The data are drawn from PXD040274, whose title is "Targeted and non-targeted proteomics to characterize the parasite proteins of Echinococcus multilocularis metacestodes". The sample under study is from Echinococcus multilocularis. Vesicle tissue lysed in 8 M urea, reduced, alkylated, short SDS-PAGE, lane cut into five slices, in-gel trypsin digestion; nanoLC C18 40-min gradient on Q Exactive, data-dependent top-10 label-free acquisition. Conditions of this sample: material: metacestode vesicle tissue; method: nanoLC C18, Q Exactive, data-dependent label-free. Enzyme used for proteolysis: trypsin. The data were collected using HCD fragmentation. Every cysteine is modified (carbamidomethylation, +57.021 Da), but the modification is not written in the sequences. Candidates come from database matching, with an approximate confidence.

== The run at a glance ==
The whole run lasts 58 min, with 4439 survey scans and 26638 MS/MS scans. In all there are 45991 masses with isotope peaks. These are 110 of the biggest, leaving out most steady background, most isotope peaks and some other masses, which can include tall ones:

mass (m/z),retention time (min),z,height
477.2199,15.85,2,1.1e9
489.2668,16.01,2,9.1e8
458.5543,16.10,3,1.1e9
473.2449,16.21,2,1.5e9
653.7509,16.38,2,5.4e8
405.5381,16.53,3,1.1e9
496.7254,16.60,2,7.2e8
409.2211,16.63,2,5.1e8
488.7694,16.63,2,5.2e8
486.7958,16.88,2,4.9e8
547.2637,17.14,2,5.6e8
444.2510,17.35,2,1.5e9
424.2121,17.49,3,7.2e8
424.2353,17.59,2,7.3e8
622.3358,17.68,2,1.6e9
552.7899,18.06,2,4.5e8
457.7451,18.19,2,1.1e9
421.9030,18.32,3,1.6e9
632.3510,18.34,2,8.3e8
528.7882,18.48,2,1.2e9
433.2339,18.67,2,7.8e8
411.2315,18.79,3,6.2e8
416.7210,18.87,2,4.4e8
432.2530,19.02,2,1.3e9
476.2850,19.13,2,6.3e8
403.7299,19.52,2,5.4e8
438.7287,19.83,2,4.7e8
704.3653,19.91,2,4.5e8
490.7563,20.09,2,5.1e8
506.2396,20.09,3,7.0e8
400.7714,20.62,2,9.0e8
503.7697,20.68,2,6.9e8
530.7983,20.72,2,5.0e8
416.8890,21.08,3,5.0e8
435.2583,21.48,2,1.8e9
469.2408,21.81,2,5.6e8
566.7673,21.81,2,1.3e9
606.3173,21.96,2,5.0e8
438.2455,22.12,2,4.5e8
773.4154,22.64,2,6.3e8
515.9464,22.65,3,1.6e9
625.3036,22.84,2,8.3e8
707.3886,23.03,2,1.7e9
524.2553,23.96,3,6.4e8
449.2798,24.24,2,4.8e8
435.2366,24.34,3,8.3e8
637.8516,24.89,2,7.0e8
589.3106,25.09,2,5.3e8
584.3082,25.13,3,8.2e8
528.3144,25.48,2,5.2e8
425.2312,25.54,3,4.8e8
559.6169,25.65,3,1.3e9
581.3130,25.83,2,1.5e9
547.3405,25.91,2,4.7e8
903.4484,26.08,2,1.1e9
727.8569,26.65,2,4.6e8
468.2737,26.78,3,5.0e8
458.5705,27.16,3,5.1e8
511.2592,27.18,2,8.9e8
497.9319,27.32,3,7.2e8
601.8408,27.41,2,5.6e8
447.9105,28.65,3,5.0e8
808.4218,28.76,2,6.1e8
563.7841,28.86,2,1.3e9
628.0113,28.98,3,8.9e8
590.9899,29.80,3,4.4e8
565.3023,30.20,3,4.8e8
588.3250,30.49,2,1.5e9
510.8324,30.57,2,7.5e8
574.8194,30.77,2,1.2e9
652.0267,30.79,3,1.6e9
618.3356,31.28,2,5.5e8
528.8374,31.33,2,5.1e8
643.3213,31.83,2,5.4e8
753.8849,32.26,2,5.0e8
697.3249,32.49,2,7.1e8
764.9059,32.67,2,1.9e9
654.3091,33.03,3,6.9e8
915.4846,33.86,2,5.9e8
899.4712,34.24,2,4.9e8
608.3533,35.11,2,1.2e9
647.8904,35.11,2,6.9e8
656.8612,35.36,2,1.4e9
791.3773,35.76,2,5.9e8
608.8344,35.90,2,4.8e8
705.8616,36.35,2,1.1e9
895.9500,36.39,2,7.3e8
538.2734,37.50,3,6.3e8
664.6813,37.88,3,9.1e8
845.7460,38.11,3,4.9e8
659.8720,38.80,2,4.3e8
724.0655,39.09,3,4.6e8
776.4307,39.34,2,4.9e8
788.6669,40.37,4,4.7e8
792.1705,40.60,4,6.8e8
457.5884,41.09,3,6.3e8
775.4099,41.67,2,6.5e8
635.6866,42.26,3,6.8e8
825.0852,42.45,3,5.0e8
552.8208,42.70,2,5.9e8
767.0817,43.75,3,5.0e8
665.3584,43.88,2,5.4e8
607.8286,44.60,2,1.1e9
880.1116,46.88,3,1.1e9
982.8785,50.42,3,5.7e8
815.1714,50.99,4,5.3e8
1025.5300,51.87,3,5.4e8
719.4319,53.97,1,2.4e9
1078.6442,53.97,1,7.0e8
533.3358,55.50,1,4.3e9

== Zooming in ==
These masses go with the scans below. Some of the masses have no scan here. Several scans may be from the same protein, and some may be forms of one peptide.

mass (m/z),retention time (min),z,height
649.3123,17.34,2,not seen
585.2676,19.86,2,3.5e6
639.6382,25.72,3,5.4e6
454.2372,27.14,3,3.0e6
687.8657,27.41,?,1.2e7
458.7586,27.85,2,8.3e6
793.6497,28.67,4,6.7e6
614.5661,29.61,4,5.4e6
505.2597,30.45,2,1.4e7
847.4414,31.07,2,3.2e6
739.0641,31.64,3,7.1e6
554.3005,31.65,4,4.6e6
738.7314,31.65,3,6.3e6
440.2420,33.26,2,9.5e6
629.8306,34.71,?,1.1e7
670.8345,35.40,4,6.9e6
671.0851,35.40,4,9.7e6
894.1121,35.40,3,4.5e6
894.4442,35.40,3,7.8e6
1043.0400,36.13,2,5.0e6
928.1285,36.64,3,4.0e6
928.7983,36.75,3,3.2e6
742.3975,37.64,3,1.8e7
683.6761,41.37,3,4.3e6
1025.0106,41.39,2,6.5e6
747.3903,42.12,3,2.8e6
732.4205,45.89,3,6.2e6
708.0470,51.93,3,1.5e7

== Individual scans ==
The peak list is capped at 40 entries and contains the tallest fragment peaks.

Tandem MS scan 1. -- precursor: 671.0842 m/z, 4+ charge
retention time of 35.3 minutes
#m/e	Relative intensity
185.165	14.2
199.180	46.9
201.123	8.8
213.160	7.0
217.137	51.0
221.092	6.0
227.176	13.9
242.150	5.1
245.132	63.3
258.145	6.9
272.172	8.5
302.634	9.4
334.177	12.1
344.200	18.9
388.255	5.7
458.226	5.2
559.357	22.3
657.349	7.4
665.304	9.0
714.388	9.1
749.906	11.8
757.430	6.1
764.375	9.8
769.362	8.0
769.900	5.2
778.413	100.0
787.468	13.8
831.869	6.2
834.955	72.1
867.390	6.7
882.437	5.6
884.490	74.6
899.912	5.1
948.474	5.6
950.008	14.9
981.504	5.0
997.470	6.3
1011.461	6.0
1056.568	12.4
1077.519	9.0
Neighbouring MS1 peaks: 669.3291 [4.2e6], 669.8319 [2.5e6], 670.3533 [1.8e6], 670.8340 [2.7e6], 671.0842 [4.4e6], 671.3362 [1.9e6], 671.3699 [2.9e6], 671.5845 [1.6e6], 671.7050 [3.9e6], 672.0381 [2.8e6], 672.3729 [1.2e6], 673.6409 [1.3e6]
Match: LLYGLVSHYQYEHGGGNAFADLQK via the M+1 peak
Assignment confidence: low, 60%
Ion assignments: 388.255 y3 | 1077.519 y11 | 1011.461 y18²⁺ | 764.375 y21³⁺ | 227.176 b2 | 258.145 y2-NH3 | 199.180 a2

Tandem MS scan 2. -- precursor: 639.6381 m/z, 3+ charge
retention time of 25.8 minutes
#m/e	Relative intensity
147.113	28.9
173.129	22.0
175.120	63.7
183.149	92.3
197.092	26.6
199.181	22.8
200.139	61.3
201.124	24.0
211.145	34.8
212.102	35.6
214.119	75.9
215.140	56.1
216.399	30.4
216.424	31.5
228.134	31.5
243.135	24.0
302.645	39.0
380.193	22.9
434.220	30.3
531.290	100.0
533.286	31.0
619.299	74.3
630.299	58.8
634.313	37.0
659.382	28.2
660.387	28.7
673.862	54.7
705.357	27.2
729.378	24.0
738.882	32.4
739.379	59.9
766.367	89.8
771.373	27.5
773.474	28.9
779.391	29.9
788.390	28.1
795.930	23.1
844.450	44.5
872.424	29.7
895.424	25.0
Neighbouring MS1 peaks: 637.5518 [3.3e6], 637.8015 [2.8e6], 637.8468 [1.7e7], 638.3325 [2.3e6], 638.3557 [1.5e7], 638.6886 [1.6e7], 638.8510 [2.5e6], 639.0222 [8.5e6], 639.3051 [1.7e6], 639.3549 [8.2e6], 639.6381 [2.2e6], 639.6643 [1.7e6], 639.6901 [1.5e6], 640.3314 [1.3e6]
Match: LEHPEVTQSEFGQMQR via the M+1 peak
Assignment confidence: high, 99%
Ion assignments: 175.120 y1 | 434.220 y3 | 619.299 y5 | 766.367 y6 | 243.135 b2 | 380.193 b3 | 705.357 b6 | 788.390 b7-H2O | 215.140 a2

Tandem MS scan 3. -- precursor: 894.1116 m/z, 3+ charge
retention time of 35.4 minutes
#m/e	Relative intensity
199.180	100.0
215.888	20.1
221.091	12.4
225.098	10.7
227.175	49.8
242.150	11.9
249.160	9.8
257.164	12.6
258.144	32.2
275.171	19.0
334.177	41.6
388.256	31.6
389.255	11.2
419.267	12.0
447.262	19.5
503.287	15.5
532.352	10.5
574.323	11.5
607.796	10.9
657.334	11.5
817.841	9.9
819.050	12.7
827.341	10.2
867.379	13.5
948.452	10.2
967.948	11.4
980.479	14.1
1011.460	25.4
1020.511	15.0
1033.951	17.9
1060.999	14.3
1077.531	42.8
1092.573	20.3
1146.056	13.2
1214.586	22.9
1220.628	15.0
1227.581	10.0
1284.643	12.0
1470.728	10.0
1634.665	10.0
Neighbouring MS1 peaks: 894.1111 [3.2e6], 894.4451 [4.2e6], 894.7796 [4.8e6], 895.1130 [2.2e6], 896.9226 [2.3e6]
Match: LLYGLVSHYQYEHGGGNAFADLQK
Assignment confidence: high, 99%
Ion assignments: 275.171 y2 | 388.256 y3 | 503.287 y4 | 574.323 y5 | 1020.511 y10 | 1077.531 y11 | 1214.586 y12 | 607.796 y12²⁺ | 967.948 y17²⁺ | 1011.460 y18²⁺ | 1060.999 y19²⁺ | 1146.056 y21²⁺ | 1227.581 y22²⁺ | 227.175 b2 | 447.262 b4 | 980.479 b18²⁺ | 257.164 y2-H2O | 258.144 y2-NH3 | 199.180 a2 | 419.267 a4 | 221.091 internal YG | 225.098 internal SH | 242.150 internal LQ | 334.177 internal LYG
Likely co-fragmented peptide: TSQSYQSCTILELTR/2 at m/z 893.94, with 389.255 y3 | 1092.573 y9 | 1220.628 y10 | 1470.728 y12

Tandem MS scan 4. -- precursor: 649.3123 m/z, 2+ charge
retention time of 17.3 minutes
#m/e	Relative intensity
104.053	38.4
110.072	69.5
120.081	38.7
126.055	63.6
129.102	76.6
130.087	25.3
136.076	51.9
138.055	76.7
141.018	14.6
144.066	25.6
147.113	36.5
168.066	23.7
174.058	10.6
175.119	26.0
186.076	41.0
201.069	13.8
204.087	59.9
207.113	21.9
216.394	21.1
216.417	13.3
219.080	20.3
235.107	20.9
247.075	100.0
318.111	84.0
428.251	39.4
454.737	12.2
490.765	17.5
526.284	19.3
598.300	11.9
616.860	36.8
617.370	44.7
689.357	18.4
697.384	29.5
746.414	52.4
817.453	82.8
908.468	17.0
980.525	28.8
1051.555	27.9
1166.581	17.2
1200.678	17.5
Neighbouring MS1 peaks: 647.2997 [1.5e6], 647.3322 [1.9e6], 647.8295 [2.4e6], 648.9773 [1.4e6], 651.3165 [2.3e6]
Match: MDAYAENVTRK
Assignment confidence: high, 99%
Ion assignments: 147.113 y1 | 617.370 y5 | 746.414 y6 | 817.453 y7 | 980.525 y8 | 490.765 y8²⁺ | 1051.555 y9 | 526.284 y9²⁺ | 1166.581 y10 | 247.075 b2 | 318.111 b3 | 129.102 y1-H2O | 130.087 y1-NH3 | 219.080 a2 | 207.113 internal AY-CO | 235.107 internal AY | 104.053 immonium M | 136.076 immonium Y

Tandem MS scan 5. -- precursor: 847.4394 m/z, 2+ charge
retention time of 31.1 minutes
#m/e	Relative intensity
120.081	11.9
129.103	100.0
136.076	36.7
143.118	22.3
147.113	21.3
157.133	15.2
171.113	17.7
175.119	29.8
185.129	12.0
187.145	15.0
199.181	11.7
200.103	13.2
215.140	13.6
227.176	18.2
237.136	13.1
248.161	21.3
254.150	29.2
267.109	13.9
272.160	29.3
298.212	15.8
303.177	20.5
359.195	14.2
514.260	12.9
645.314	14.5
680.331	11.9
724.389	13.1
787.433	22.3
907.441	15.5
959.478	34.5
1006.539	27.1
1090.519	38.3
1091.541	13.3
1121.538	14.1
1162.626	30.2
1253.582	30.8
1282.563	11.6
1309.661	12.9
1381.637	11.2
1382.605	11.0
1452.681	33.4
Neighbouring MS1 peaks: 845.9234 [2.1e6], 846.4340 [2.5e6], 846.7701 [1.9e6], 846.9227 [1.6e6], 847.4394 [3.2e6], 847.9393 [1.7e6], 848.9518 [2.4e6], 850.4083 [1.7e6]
Match: KIAQYMGDILEEQR
Assignment confidence: fairly high, 90%
Ion assignments: 175.119 y1 | 303.177 y2 | 787.433 y6 | 959.478 y8 | 1090.519 y9 | 1253.582 y10 | 1381.637 y11 | 1452.681 y12 | 907.441 b8 | 136.076 immonium Y

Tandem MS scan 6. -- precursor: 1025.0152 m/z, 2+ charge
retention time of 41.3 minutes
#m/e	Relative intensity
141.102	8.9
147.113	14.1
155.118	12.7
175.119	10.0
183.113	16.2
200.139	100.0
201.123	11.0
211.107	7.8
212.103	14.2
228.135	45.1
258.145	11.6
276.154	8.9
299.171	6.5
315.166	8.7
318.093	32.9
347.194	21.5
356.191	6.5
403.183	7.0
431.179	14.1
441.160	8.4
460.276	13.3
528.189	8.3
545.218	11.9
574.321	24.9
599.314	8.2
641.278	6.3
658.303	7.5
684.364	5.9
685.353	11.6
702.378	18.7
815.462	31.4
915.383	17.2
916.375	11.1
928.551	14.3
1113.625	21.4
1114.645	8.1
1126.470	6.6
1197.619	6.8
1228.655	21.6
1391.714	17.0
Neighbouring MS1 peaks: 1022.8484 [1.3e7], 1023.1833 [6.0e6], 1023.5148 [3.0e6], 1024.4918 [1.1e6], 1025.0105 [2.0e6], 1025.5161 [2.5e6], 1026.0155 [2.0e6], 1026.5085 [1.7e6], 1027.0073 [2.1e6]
Match: NISDDLYDGQILQNLAEK
Assignment confidence: high, 99%
Ion assignments: 147.113 y1 | 276.154 y2 | 347.194 y3 | 460.276 y4 | 574.321 y5 | 702.378 y6 | 815.462 y7 | 928.551 y8 | 1113.625 y10 | 1228.655 y11 | 1391.714 y12 | 228.135 b2 | 315.166 b3 | 545.218 b5 | 658.303 b6 | 258.145 y2-H2O | 684.364 y6-H2O | 685.353 y6-NH3 | 211.107 b2-NH3 | 528.189 b5-NH3 | 641.278 b6-NH3 | 200.139 a2 | 183.113 internal IS-H2O | 201.123 internal IS | 299.171 internal GQI | 318.093 internal SDD | 356.191 internal LQN | 431.179 internal ISDD

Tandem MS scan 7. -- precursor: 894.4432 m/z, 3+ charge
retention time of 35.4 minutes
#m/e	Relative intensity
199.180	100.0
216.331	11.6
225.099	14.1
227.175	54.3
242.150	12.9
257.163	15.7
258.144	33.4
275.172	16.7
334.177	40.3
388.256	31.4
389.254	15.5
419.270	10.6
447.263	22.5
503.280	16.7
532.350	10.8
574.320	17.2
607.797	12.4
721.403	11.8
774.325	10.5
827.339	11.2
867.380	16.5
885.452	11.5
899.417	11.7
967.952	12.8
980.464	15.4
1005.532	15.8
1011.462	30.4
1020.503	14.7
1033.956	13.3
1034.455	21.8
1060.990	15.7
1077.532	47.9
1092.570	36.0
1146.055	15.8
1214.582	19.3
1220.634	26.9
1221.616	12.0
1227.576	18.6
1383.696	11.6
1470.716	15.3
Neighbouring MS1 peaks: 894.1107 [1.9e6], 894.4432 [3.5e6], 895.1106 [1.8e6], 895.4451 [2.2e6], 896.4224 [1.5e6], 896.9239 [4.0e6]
Match: LLYGLVSHYQYEHGGGNAFADLQK via the M+1 peak
Assignment confidence: high, 99%
Ion assignments: 275.172 y2 | 388.256 y3 | 503.280 y4 | 574.320 y5 | 1020.503 y10 | 1077.532 y11 | 1214.582 y12 | 607.797 y12²⁺ | 899.417 y16²⁺ | 967.952 y17²⁺ | 1011.462 y18²⁺ | 1060.990 y19²⁺ | 1146.055 y21²⁺ | 1227.576 y22²⁺ | 227.175 b2 | 447.263 b4 | 980.464 b18²⁺ | 258.144 y2-NH3 | 199.180 a2 | 225.099 internal SH | 242.150 internal LQ | 334.177 internal LYG

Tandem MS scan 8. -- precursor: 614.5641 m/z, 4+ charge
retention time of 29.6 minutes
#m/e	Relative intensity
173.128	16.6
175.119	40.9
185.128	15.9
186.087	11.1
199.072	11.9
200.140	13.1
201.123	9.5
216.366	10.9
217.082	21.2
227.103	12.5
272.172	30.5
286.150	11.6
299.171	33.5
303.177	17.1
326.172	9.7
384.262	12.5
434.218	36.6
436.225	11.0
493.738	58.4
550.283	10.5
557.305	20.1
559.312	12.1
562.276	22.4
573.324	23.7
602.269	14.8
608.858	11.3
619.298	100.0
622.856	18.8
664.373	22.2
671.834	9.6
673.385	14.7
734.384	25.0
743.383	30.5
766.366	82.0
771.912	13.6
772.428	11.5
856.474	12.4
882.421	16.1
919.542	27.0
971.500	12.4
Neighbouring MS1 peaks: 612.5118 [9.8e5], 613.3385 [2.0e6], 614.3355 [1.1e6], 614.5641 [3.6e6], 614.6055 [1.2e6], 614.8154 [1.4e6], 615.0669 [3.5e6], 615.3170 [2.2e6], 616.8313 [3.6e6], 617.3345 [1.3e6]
Match: LANIKLEHPEVTQSEFGQMQR
Assignment confidence: high, 99%
Ion assignments: 175.119 y1 | 303.177 y2 | 434.218 y3 | 562.276 y4 | 619.298 y5 | 766.366 y6 | 185.128 b2 | 299.171 b3 | 919.542 b8 | 573.324 b10²⁺ | 622.856 b11²⁺ | 286.150 y2-NH3 | 602.269 y5-NH3 | 664.373 b12-H2O²⁺ | 771.912 b14-H2O²⁺ | 173.128 internal VT-CO | 186.087 internal AN | 199.072 internal SE-H2O | 201.123 internal VT | 217.082 internal SE | 227.103 internal PE | 326.172 internal PEV

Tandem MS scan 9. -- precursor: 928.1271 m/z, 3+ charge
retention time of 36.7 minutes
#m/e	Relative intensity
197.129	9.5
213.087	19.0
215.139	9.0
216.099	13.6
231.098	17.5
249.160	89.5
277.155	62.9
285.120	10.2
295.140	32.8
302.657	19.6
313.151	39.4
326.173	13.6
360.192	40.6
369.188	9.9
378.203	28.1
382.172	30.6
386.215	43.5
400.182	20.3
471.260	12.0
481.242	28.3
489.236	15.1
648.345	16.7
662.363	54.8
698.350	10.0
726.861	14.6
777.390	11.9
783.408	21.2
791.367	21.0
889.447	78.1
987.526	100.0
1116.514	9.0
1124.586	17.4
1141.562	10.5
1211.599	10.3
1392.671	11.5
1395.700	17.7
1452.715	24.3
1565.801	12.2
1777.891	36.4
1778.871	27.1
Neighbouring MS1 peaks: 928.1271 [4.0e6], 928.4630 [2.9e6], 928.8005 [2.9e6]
Match: YLTEPSQSVPDLGPSSHPLDYLPNR
Assignment confidence: high, 99%
Ion assignments: 386.215 y3 | 662.363 y5 | 777.390 y6 | 987.526 y8 | 1124.586 y9 | 1395.700 y12 | 698.350 y12²⁺ | 1452.715 y13 | 726.861 y13²⁺ | 1565.801 y14 | 783.408 y14²⁺ | 1777.891 y16 | 889.447 y16²⁺ | 277.155 b2 | 378.203 b3 | 369.188 y3-NH3 | 360.192 b3-H2O | 489.236 b4-H2O | 249.160 a2 | 197.129 internal VP | 213.087 internal PD | 215.139 internal LT | 216.099 internal SQ | 231.098 internal TE | 295.140 internal PSQ-H2O | 313.151 internal PSQ | 326.173 internal PDL | 400.182 internal PSQS

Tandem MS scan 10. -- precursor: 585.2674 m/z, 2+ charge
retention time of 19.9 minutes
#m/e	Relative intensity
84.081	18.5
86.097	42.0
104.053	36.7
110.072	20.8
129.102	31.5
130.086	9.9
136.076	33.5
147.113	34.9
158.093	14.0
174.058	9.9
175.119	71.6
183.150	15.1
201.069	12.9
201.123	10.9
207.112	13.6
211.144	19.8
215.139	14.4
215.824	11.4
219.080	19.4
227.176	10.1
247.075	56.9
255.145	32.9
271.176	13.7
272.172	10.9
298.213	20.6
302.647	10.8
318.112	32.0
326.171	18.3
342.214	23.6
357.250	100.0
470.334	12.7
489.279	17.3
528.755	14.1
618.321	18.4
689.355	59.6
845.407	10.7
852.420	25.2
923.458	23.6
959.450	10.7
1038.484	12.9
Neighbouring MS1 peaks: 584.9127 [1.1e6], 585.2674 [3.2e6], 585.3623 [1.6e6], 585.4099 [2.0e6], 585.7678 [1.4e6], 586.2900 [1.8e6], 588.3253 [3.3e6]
Relative to scan 4, this peptide measures about 128.09 Da lighter. The peaks in common include scan 4's b2 and b3. Moved by the same mass: scan 4's y5 to 489.279 (y4 here), y6 to 618.321 (y5 here), y7 to 689.355 (y6 here), y8 to 852.420 (y7 here), y9 to 923.458 (y8 here).
Match: MDAYAENVTR
Assignment confidence: high, 99%
Ion assignments: 175.119 y1 | 489.279 y4 | 618.321 y5 | 689.355 y6 | 852.420 y7 | 923.458 y8 | 1038.484 y9 | 247.075 b2 | 318.112 b3 | 158.093 y1-NH3 | 219.080 a2 | 201.123 internal VT | 104.053 immonium M | 136.076 immonium Y

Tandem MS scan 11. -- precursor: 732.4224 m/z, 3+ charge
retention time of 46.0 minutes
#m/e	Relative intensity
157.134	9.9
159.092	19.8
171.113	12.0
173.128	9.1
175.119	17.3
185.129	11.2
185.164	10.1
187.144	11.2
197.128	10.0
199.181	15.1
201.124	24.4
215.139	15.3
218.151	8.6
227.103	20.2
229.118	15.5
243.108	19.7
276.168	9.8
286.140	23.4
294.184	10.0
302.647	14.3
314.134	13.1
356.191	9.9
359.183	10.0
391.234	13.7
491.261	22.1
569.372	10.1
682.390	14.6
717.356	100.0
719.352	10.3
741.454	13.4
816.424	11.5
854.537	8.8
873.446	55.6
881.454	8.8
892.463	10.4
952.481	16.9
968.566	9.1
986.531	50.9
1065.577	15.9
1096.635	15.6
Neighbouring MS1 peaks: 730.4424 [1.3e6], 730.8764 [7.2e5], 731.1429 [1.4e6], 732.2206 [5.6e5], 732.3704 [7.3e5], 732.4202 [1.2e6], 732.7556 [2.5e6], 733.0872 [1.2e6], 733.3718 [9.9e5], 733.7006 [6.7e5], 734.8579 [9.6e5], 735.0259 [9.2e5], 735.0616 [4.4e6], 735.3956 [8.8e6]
Match: LKEVVATINQILGVPESWAK
Assignment confidence: high, 99%
Ion assignments: 218.151 y2 | 491.261 y4 | 717.356 y6 | 359.183 y6²⁺ | 816.424 y7 | 873.446 y8 | 986.531 y9 | 741.454 b7 | 854.537 b8 | 1096.635 b10 | 201.124 y2-NH3 | 171.113 internal VA | 187.144 internal TI-CO | 197.128 internal VP | 215.139 internal TI | 227.103 internal PE | 229.118 internal EV | 243.108 internal NQ | 314.134 internal PES | 356.191 internal INQ | 159.092 immonium W

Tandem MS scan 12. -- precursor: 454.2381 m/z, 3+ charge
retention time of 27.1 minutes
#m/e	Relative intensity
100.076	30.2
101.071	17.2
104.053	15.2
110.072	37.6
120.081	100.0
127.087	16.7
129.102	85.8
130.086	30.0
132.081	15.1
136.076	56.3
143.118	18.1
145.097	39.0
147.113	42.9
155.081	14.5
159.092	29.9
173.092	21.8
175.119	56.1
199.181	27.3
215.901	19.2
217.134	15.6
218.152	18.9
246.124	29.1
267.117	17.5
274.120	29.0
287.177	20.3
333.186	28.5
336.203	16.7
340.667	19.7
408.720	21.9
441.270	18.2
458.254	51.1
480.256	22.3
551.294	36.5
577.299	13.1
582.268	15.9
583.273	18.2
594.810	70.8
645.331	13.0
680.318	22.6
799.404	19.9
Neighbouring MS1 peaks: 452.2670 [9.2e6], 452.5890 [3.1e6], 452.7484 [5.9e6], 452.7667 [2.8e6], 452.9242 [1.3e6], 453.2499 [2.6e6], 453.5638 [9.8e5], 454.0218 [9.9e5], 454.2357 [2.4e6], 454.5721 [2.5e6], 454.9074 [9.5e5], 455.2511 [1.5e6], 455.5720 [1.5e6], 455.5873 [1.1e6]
Match: ATSWVNELRER
Assignment confidence: high, 99%
Ion assignments: 175.119 y1 | 287.177 y4²⁺ | 408.720 y6²⁺ | 458.254 y7²⁺ | 551.294 y8²⁺ | 594.810 y9²⁺ | 645.331 y10²⁺ | 173.092 b2 | 799.404 y6-NH3 | 155.081 b2-H2O | 145.097 a2 | 159.092 immonium W

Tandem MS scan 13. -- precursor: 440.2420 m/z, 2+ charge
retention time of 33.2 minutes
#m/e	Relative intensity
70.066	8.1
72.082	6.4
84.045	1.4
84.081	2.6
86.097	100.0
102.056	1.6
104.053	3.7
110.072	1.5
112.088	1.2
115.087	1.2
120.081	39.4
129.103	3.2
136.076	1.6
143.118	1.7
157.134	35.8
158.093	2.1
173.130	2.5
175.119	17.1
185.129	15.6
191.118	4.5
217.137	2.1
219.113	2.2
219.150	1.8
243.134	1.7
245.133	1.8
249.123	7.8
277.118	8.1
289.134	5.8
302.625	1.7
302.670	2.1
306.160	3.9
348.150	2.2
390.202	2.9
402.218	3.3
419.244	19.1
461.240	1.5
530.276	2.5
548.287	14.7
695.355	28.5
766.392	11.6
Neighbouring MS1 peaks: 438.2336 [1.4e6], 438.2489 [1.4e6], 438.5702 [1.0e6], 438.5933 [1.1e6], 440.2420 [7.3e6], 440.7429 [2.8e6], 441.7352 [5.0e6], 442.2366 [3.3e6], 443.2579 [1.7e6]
Match: LAFELMR
Assignment confidence: high, 99%
Ion assignments: 175.119 y1 | 306.160 y2 | 419.244 y3 | 548.287 y4 | 695.355 y5 | 766.392 y6 | 185.129 b2 | 461.240 b4 | 158.093 y1-NH3 | 289.134 y2-NH3 | 402.218 y3-NH3 | 530.276 y4-H2O | 157.134 a2 | 191.118 internal AF-CO | 217.137 internal LM-CO | 219.113 internal AF | 243.134 internal EL | 245.133 internal LM | 249.123 internal FE-CO | 277.118 internal FE | 390.202 internal FEL | 84.045 immonium E-H2O | 86.097 immonium L/I | 102.056 immonium E | 104.053 immonium M | 112.088 immonium R-NH3 | 120.081 immonium F

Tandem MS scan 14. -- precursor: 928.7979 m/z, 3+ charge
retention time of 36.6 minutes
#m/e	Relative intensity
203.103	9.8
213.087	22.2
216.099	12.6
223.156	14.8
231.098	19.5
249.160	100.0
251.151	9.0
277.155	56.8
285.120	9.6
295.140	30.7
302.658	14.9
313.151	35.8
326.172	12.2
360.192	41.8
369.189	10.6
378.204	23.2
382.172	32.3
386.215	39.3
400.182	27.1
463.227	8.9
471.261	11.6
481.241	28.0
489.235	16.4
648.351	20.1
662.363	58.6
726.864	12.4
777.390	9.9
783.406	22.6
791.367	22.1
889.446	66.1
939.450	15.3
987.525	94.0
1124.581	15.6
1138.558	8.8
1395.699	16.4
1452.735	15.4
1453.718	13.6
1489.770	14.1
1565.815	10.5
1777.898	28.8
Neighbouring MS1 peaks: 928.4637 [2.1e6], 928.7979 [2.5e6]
Match: YLTEPSQSVPDLGPSSHPLDYLPNR via the M+2 peak
Assignment confidence: high, 99%
Ion assignments: 386.215 y3 | 662.363 y5 | 777.390 y6 | 987.525 y8 | 1124.581 y9 | 1395.699 y12 | 1452.735 y13 | 726.864 y13²⁺ | 1565.815 y14 | 783.406 y14²⁺ | 1777.898 y16 | 889.446 y16²⁺ | 1138.558 y21²⁺ | 277.155 b2 | 378.204 b3 | 369.189 y3-NH3 | 360.192 b3-H2O | 489.235 b4-H2O | 249.160 a2 | 203.103 internal TE-CO | 213.087 internal PD | 216.099 internal SQ | 231.098 internal TE | 295.140 internal PSQ-H2O | 313.151 internal PSQ | 326.172 internal PDL | 400.182 internal PSQS | 463.227 internal HPLD

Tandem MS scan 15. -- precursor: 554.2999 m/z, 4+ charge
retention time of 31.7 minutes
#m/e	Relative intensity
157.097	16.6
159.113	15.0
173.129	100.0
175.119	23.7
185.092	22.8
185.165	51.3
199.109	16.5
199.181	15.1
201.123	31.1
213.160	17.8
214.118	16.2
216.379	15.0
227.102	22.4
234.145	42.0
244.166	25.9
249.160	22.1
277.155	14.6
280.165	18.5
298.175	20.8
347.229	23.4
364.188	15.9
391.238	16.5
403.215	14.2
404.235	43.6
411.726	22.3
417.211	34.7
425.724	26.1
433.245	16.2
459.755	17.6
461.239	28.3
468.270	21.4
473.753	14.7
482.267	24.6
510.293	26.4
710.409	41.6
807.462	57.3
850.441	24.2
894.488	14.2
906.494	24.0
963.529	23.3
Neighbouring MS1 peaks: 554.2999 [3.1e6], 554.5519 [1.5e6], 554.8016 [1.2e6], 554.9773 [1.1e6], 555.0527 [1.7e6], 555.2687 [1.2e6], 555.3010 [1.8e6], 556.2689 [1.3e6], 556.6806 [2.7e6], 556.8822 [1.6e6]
Match: HKLEDNLLVNGSSPSLYISK
Assignment confidence: fairly high, 90%
Ion assignments: 234.145 y2 | 347.229 y3 | 510.293 y4 | 710.409 y6 | 807.462 y7 | 404.235 y7²⁺ | 894.488 y8 | 850.441 b7 | 425.724 b7²⁺ | 963.529 b8 | 482.267 b8²⁺ | 417.211 b7-NH3²⁺ | 473.753 b8-NH3²⁺ | 280.165 internal PSL-H2O | 298.175 internal PSL | 364.188 internal SLY | 461.239 internal PSLY

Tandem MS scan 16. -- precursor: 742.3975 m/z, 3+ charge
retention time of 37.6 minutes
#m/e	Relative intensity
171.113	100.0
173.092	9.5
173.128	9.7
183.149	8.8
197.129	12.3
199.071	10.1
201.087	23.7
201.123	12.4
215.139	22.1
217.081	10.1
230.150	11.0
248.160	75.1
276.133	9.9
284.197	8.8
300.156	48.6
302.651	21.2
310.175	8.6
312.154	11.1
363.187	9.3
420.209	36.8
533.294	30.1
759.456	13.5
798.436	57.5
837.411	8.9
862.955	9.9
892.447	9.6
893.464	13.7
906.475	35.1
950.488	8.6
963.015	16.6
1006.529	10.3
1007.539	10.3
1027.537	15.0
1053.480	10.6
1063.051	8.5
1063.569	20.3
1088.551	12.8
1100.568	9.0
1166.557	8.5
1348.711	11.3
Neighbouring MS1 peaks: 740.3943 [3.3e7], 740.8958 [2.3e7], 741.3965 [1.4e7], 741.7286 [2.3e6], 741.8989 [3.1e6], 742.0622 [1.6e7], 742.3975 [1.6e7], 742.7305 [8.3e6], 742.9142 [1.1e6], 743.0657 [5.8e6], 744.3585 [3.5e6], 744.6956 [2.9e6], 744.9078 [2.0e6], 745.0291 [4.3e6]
Match: VAELSEPLERPEDIILGDTK via the M+1 peak
Assignment confidence: high, 99%
Ion assignments: 248.160 y2 | 363.187 y3 | 420.209 y4 | 533.294 y5 | 759.456 y7 | 798.436 y14²⁺ | 862.955 y15²⁺ | 906.475 y16²⁺ | 963.015 y17²⁺ | 1027.537 y18²⁺ | 1063.051 y19²⁺ | 171.113 b2 | 300.156 b3 | 230.150 y2-H2O | 173.092 y3-H2O²⁺ | 950.488 b9-H2O | 173.128 internal LS-CO | 199.071 internal SE-H2O | 201.087 internal AE | 201.123 internal LS | 217.081 internal SE | 284.197 internal ILG

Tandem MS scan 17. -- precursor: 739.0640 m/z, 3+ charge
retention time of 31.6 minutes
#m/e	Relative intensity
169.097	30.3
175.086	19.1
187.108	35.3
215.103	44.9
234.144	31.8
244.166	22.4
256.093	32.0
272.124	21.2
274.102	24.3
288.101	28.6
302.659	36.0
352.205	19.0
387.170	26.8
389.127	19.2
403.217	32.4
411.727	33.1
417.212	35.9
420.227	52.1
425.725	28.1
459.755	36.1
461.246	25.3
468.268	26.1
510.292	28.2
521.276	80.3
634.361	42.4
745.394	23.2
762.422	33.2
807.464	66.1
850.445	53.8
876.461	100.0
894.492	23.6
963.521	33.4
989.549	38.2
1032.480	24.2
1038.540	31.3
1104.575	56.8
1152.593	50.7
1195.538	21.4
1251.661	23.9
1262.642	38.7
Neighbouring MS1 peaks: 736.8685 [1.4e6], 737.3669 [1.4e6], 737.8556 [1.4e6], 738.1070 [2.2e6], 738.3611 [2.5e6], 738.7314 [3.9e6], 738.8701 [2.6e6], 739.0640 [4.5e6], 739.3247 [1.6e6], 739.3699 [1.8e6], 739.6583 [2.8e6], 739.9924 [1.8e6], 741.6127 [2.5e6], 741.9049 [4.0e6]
Match: HKLEDNLLVNGSSPSLYISK via the M+1 peak
Assignment confidence: fairly high, 90%
Ion assignments: 234.144 y2 | 510.292 y4 | 807.464 y7 | 894.492 y8 | 1038.540 y10 | 1152.593 y11 | 1251.661 y12 | 850.445 b7 | 425.725 b7²⁺ | 963.521 b8 | 417.212 b7-NH3²⁺ | 272.124 internal SSP

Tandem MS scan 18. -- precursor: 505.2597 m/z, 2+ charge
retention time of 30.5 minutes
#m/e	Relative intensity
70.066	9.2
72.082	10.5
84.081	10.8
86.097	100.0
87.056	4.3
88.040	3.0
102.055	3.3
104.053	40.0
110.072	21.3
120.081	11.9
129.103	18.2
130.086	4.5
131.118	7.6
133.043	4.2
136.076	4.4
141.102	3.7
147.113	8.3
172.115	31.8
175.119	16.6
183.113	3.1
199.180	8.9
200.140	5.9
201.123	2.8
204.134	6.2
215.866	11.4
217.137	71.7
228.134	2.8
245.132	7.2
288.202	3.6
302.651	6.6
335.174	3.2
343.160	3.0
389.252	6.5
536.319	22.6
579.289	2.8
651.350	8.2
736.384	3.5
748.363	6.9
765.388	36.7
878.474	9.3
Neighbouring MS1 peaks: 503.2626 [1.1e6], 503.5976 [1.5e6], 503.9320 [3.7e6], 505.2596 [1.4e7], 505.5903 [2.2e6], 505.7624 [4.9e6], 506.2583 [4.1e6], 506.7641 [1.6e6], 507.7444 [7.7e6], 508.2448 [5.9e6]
Match: MLNDFTLR
Assignment confidence: high, 99%
Ion assignments: 175.119 y1 | 288.202 y2 | 389.252 y3 | 536.319 y4 | 651.350 y5 | 765.388 y6 | 878.474 y7 | 245.132 b2 | 748.363 y6-NH3 | 217.137 a2 | 200.140 internal LN-CO | 228.134 internal LN | 343.160 internal LND | 86.097 immonium L/I | 87.056 immonium N | 88.040 immonium D | 104.053 immonium M | 120.081 immonium F

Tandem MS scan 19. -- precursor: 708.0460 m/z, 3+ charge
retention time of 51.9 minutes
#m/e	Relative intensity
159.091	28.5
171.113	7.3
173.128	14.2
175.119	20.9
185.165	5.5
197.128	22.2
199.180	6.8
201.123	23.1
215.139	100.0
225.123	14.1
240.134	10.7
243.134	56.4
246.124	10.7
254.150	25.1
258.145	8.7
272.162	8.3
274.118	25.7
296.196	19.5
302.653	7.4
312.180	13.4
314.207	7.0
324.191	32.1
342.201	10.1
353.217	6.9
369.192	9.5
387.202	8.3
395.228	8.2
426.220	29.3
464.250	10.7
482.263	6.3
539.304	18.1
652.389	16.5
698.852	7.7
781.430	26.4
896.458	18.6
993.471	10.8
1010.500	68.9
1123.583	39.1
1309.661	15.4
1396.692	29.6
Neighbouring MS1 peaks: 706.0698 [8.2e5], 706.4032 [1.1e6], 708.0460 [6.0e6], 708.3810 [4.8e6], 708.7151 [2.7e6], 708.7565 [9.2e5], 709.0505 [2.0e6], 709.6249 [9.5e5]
Match: ELVASLISWINDELINHR
Assignment confidence: high, 99%
Ion assignments: 175.119 y1 | 312.180 y2 | 426.220 y3 | 539.304 y4 | 652.389 y5 | 781.430 y6 | 896.458 y7 | 1010.500 y8 | 1123.583 y9 | 1309.661 y10 | 1396.692 y11 | 698.852 y11²⁺ | 243.134 b2 | 342.201 b3 | 993.471 y8-NH3 | 225.123 b2-H2O | 324.191 b3-H2O | 395.228 b4-H2O | 482.263 b5-H2O | 215.139 a2 | 314.207 a3 | 171.113 internal VA | 173.128 internal SL-CO | 201.123 internal SL | 240.134 internal VAS-H2O | 246.124 internal SW-CO | 254.150 internal ASL-H2O | 258.145 internal VAS | 272.162 internal ASL | 274.118 internal SW | 369.192 internal ISW-H2O | 387.202 internal ISW | 159.091 immonium W

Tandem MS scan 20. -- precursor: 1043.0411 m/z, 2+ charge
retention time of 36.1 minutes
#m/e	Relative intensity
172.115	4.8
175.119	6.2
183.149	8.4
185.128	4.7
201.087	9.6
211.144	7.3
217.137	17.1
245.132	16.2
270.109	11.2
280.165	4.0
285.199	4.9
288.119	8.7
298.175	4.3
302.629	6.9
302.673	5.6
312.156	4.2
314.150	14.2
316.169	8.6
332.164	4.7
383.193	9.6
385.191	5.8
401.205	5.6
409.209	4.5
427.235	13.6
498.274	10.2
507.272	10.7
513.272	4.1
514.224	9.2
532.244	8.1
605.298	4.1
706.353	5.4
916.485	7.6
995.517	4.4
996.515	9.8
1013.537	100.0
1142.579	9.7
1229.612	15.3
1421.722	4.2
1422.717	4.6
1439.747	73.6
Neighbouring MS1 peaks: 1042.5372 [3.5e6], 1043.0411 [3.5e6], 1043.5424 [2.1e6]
Match: MIAESLPLSEPPLTNSGATR via the M+1 peak
Assignment confidence: high, 99%
Ion assignments: 175.119 y1 | 605.298 y6 | 706.353 y7 | 916.485 y9 | 1013.537 y10 | 507.272 y10²⁺ | 1142.579 y11 | 1229.612 y12 | 1439.747 y14 | 245.132 b2 | 316.169 b3 | 532.244 b5 | 996.515 y10-NH3 | 1422.717 y14-NH3 | 217.137 a2 | 183.149 internal LP-CO | 185.128 internal IA | 201.087 internal AE | 211.144 internal LP | 270.109 internal AES-H2O | 280.165 internal SLP-H2O | 288.119 internal AES | 298.175 internal SLP | 401.205 internal IAES

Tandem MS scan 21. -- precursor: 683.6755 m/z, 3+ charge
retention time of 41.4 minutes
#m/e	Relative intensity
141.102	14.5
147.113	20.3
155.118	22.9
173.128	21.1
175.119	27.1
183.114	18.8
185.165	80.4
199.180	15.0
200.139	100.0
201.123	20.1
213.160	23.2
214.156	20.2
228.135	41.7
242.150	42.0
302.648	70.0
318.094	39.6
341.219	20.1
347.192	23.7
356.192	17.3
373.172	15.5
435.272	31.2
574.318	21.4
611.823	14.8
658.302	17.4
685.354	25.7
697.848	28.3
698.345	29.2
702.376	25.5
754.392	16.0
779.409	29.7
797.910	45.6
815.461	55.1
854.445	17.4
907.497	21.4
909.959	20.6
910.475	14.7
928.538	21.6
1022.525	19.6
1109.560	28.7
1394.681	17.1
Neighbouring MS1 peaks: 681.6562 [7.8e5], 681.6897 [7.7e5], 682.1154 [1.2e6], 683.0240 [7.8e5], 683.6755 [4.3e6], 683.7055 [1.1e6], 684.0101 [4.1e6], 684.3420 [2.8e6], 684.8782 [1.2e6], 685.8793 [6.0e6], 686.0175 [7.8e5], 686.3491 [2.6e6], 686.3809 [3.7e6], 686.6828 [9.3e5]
Same neutral mass as scan 6, in a different charge state and at about the same time. The peaks in common include scan 6's b2, b6, y1, y3, y5, y6, y7 and y8.
Match: NISDDLYDGQILQNLAEK
Assignment confidence: fairly high, 90%
Ion assignments: 147.113 y1 | 347.192 y3 | 574.318 y5 | 702.376 y6 | 815.461 y7 | 928.538 y8 | 228.135 b2 | 658.302 b6 | 685.354 y6-NH3 | 200.139 a2 | 318.094 internal SDD | 356.192 internal LQN
Likely co-fragmented peptide: VIQLSLGDLSDKTQDIFR/3 at m/z 683.37, with 175.119 y1 | 213.160 b2 | 341.219 b3 | 435.272 y3 | 907.497 y7 | 1022.525 y8 | 1109.560 y9 | 1394.681 y12

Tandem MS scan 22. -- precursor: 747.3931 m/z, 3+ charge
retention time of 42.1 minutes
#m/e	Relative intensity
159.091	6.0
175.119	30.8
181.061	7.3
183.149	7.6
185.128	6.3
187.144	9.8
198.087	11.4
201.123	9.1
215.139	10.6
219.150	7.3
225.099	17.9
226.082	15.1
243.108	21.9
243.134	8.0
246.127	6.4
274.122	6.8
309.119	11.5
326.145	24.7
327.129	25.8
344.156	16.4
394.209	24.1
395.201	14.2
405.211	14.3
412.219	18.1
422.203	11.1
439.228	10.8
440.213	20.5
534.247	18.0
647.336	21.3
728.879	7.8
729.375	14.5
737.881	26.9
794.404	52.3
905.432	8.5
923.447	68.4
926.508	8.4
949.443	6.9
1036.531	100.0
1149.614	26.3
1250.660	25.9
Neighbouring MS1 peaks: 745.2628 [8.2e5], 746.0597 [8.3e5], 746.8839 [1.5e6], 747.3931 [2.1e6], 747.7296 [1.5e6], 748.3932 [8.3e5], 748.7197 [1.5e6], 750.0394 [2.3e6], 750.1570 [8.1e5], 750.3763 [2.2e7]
Match: MLSPSLSVYDVSVSQSVTALR via the M+1 peak
Assignment confidence: very low, 25%
Ion assignments: 175.119 y1

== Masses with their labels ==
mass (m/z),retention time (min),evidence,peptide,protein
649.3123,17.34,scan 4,MDAYAENVTRK,V-type proton ATPase subunit C (A0A068YFH0)
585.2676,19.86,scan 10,MDAYAENVTR,V-type proton ATPase subunit C (A0A068YFH0)
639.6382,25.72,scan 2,LEHPEVTQSEFGQMQR via the M+1 peak,Beta parvin (A0A068YDT9)
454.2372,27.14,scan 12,ATSWVNELRER,Ras protein rab (A0A068YJ32)
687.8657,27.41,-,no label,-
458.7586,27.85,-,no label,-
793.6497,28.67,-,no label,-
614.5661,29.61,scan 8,LANIKLEHPEVTQSEFGQMQR,Beta parvin (A0A068YDT9)
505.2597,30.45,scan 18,MLNDFTLR,V-type proton ATPase subunit C (A0A068YFH0)
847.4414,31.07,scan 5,KIAQYMGDILEEQR,V-type proton ATPase subunit C (A0A068YFH0)
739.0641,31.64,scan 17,HKLEDNLLVNGSSPSLYISK via the M+1 peak,V-type proton ATPase subunit C (A0A068YFH0)
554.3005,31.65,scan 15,HKLEDNLLVNGSSPSLYISK,V-type proton ATPase subunit C (A0A068YFH0)
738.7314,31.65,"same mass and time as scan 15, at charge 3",HKLEDNLLVNGSSPSLYISK,V-type proton ATPase subunit C (A0A068YFH0)
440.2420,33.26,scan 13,LAFELMR,Beta parvin (A0A068YDT9)
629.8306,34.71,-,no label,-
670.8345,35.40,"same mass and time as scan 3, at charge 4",LLYGLVSHYQYEHGGGNAFADLQK,Beta parvin (A0A068YDT9)
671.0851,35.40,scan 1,LLYGLVSHYQYEHGGGNAFADLQK via the M+1 peak (uncertain),"Beta parvin (A0A068YDT9), if the peptide is right"
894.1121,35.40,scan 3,LLYGLVSHYQYEHGGGNAFADLQK,Beta parvin (A0A068YDT9)
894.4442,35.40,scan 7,LLYGLVSHYQYEHGGGNAFADLQK via the M+1 peak,Beta parvin (A0A068YDT9)
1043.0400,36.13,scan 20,MIAESLPLSEPPLTNSGATR via the M+1 peak,Ras protein rab (A0A068YJ32)
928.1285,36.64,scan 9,YLTEPSQSVPDLGPSSHPLDYLPNR,Beta parvin (A0A068YDT9)
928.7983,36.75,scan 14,YLTEPSQSVPDLGPSSHPLDYLPNR via the M+2 peak,Beta parvin (A0A068YDT9)
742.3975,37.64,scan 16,VAELSEPLERPEDIILGDTK via the M+1 peak,Beta parvin (A0A068YDT9)
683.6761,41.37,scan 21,NISDDLYDGQILQNLAEK,Beta parvin (A0A068YDT9)
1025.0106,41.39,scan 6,NISDDLYDGQILQNLAEK,Beta parvin (A0A068YDT9)
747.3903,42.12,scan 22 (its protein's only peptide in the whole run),MLSPSLSVYDVSVSQSVTALR via the M+1 peak (only a guess),"DnaJ subfamily C 1 (A0A068YAK1), if the peptide is right (rests on one peptide)"
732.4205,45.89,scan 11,LKEVVATINQILGVPESWAK,Beta parvin (A0A068YDT9)
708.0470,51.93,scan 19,ELVASLISWINDELINHR,Beta parvin (A0A068YDT9)

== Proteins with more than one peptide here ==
- Scans 2, 3, 6, 7, 8, 9, 11, 13, 14, 16, 19 and 21: 9 peptides of Beta parvin (EmuJ_000805600, A0A068YDT9). These scans cover residues 82-99, 104-162, 221-245, 313-339 and 344-367 of its 382 residues. Scan 1 may belong here too.
- Scans 4, 5, 10, 15, 17 and 18: 5 peptides of V-type proton ATPase subunit C (EmuJ_000977100, A0A068YFH0). These scans cover residues 62-105 and 234-241 of its 382 residues.
- Scans 12 and 20: 2 peptides of Ras protein rab (EmuJ_000990600, A0A068YJ32). These scans cover residues 100-110 and 165-184 of its 201 residues.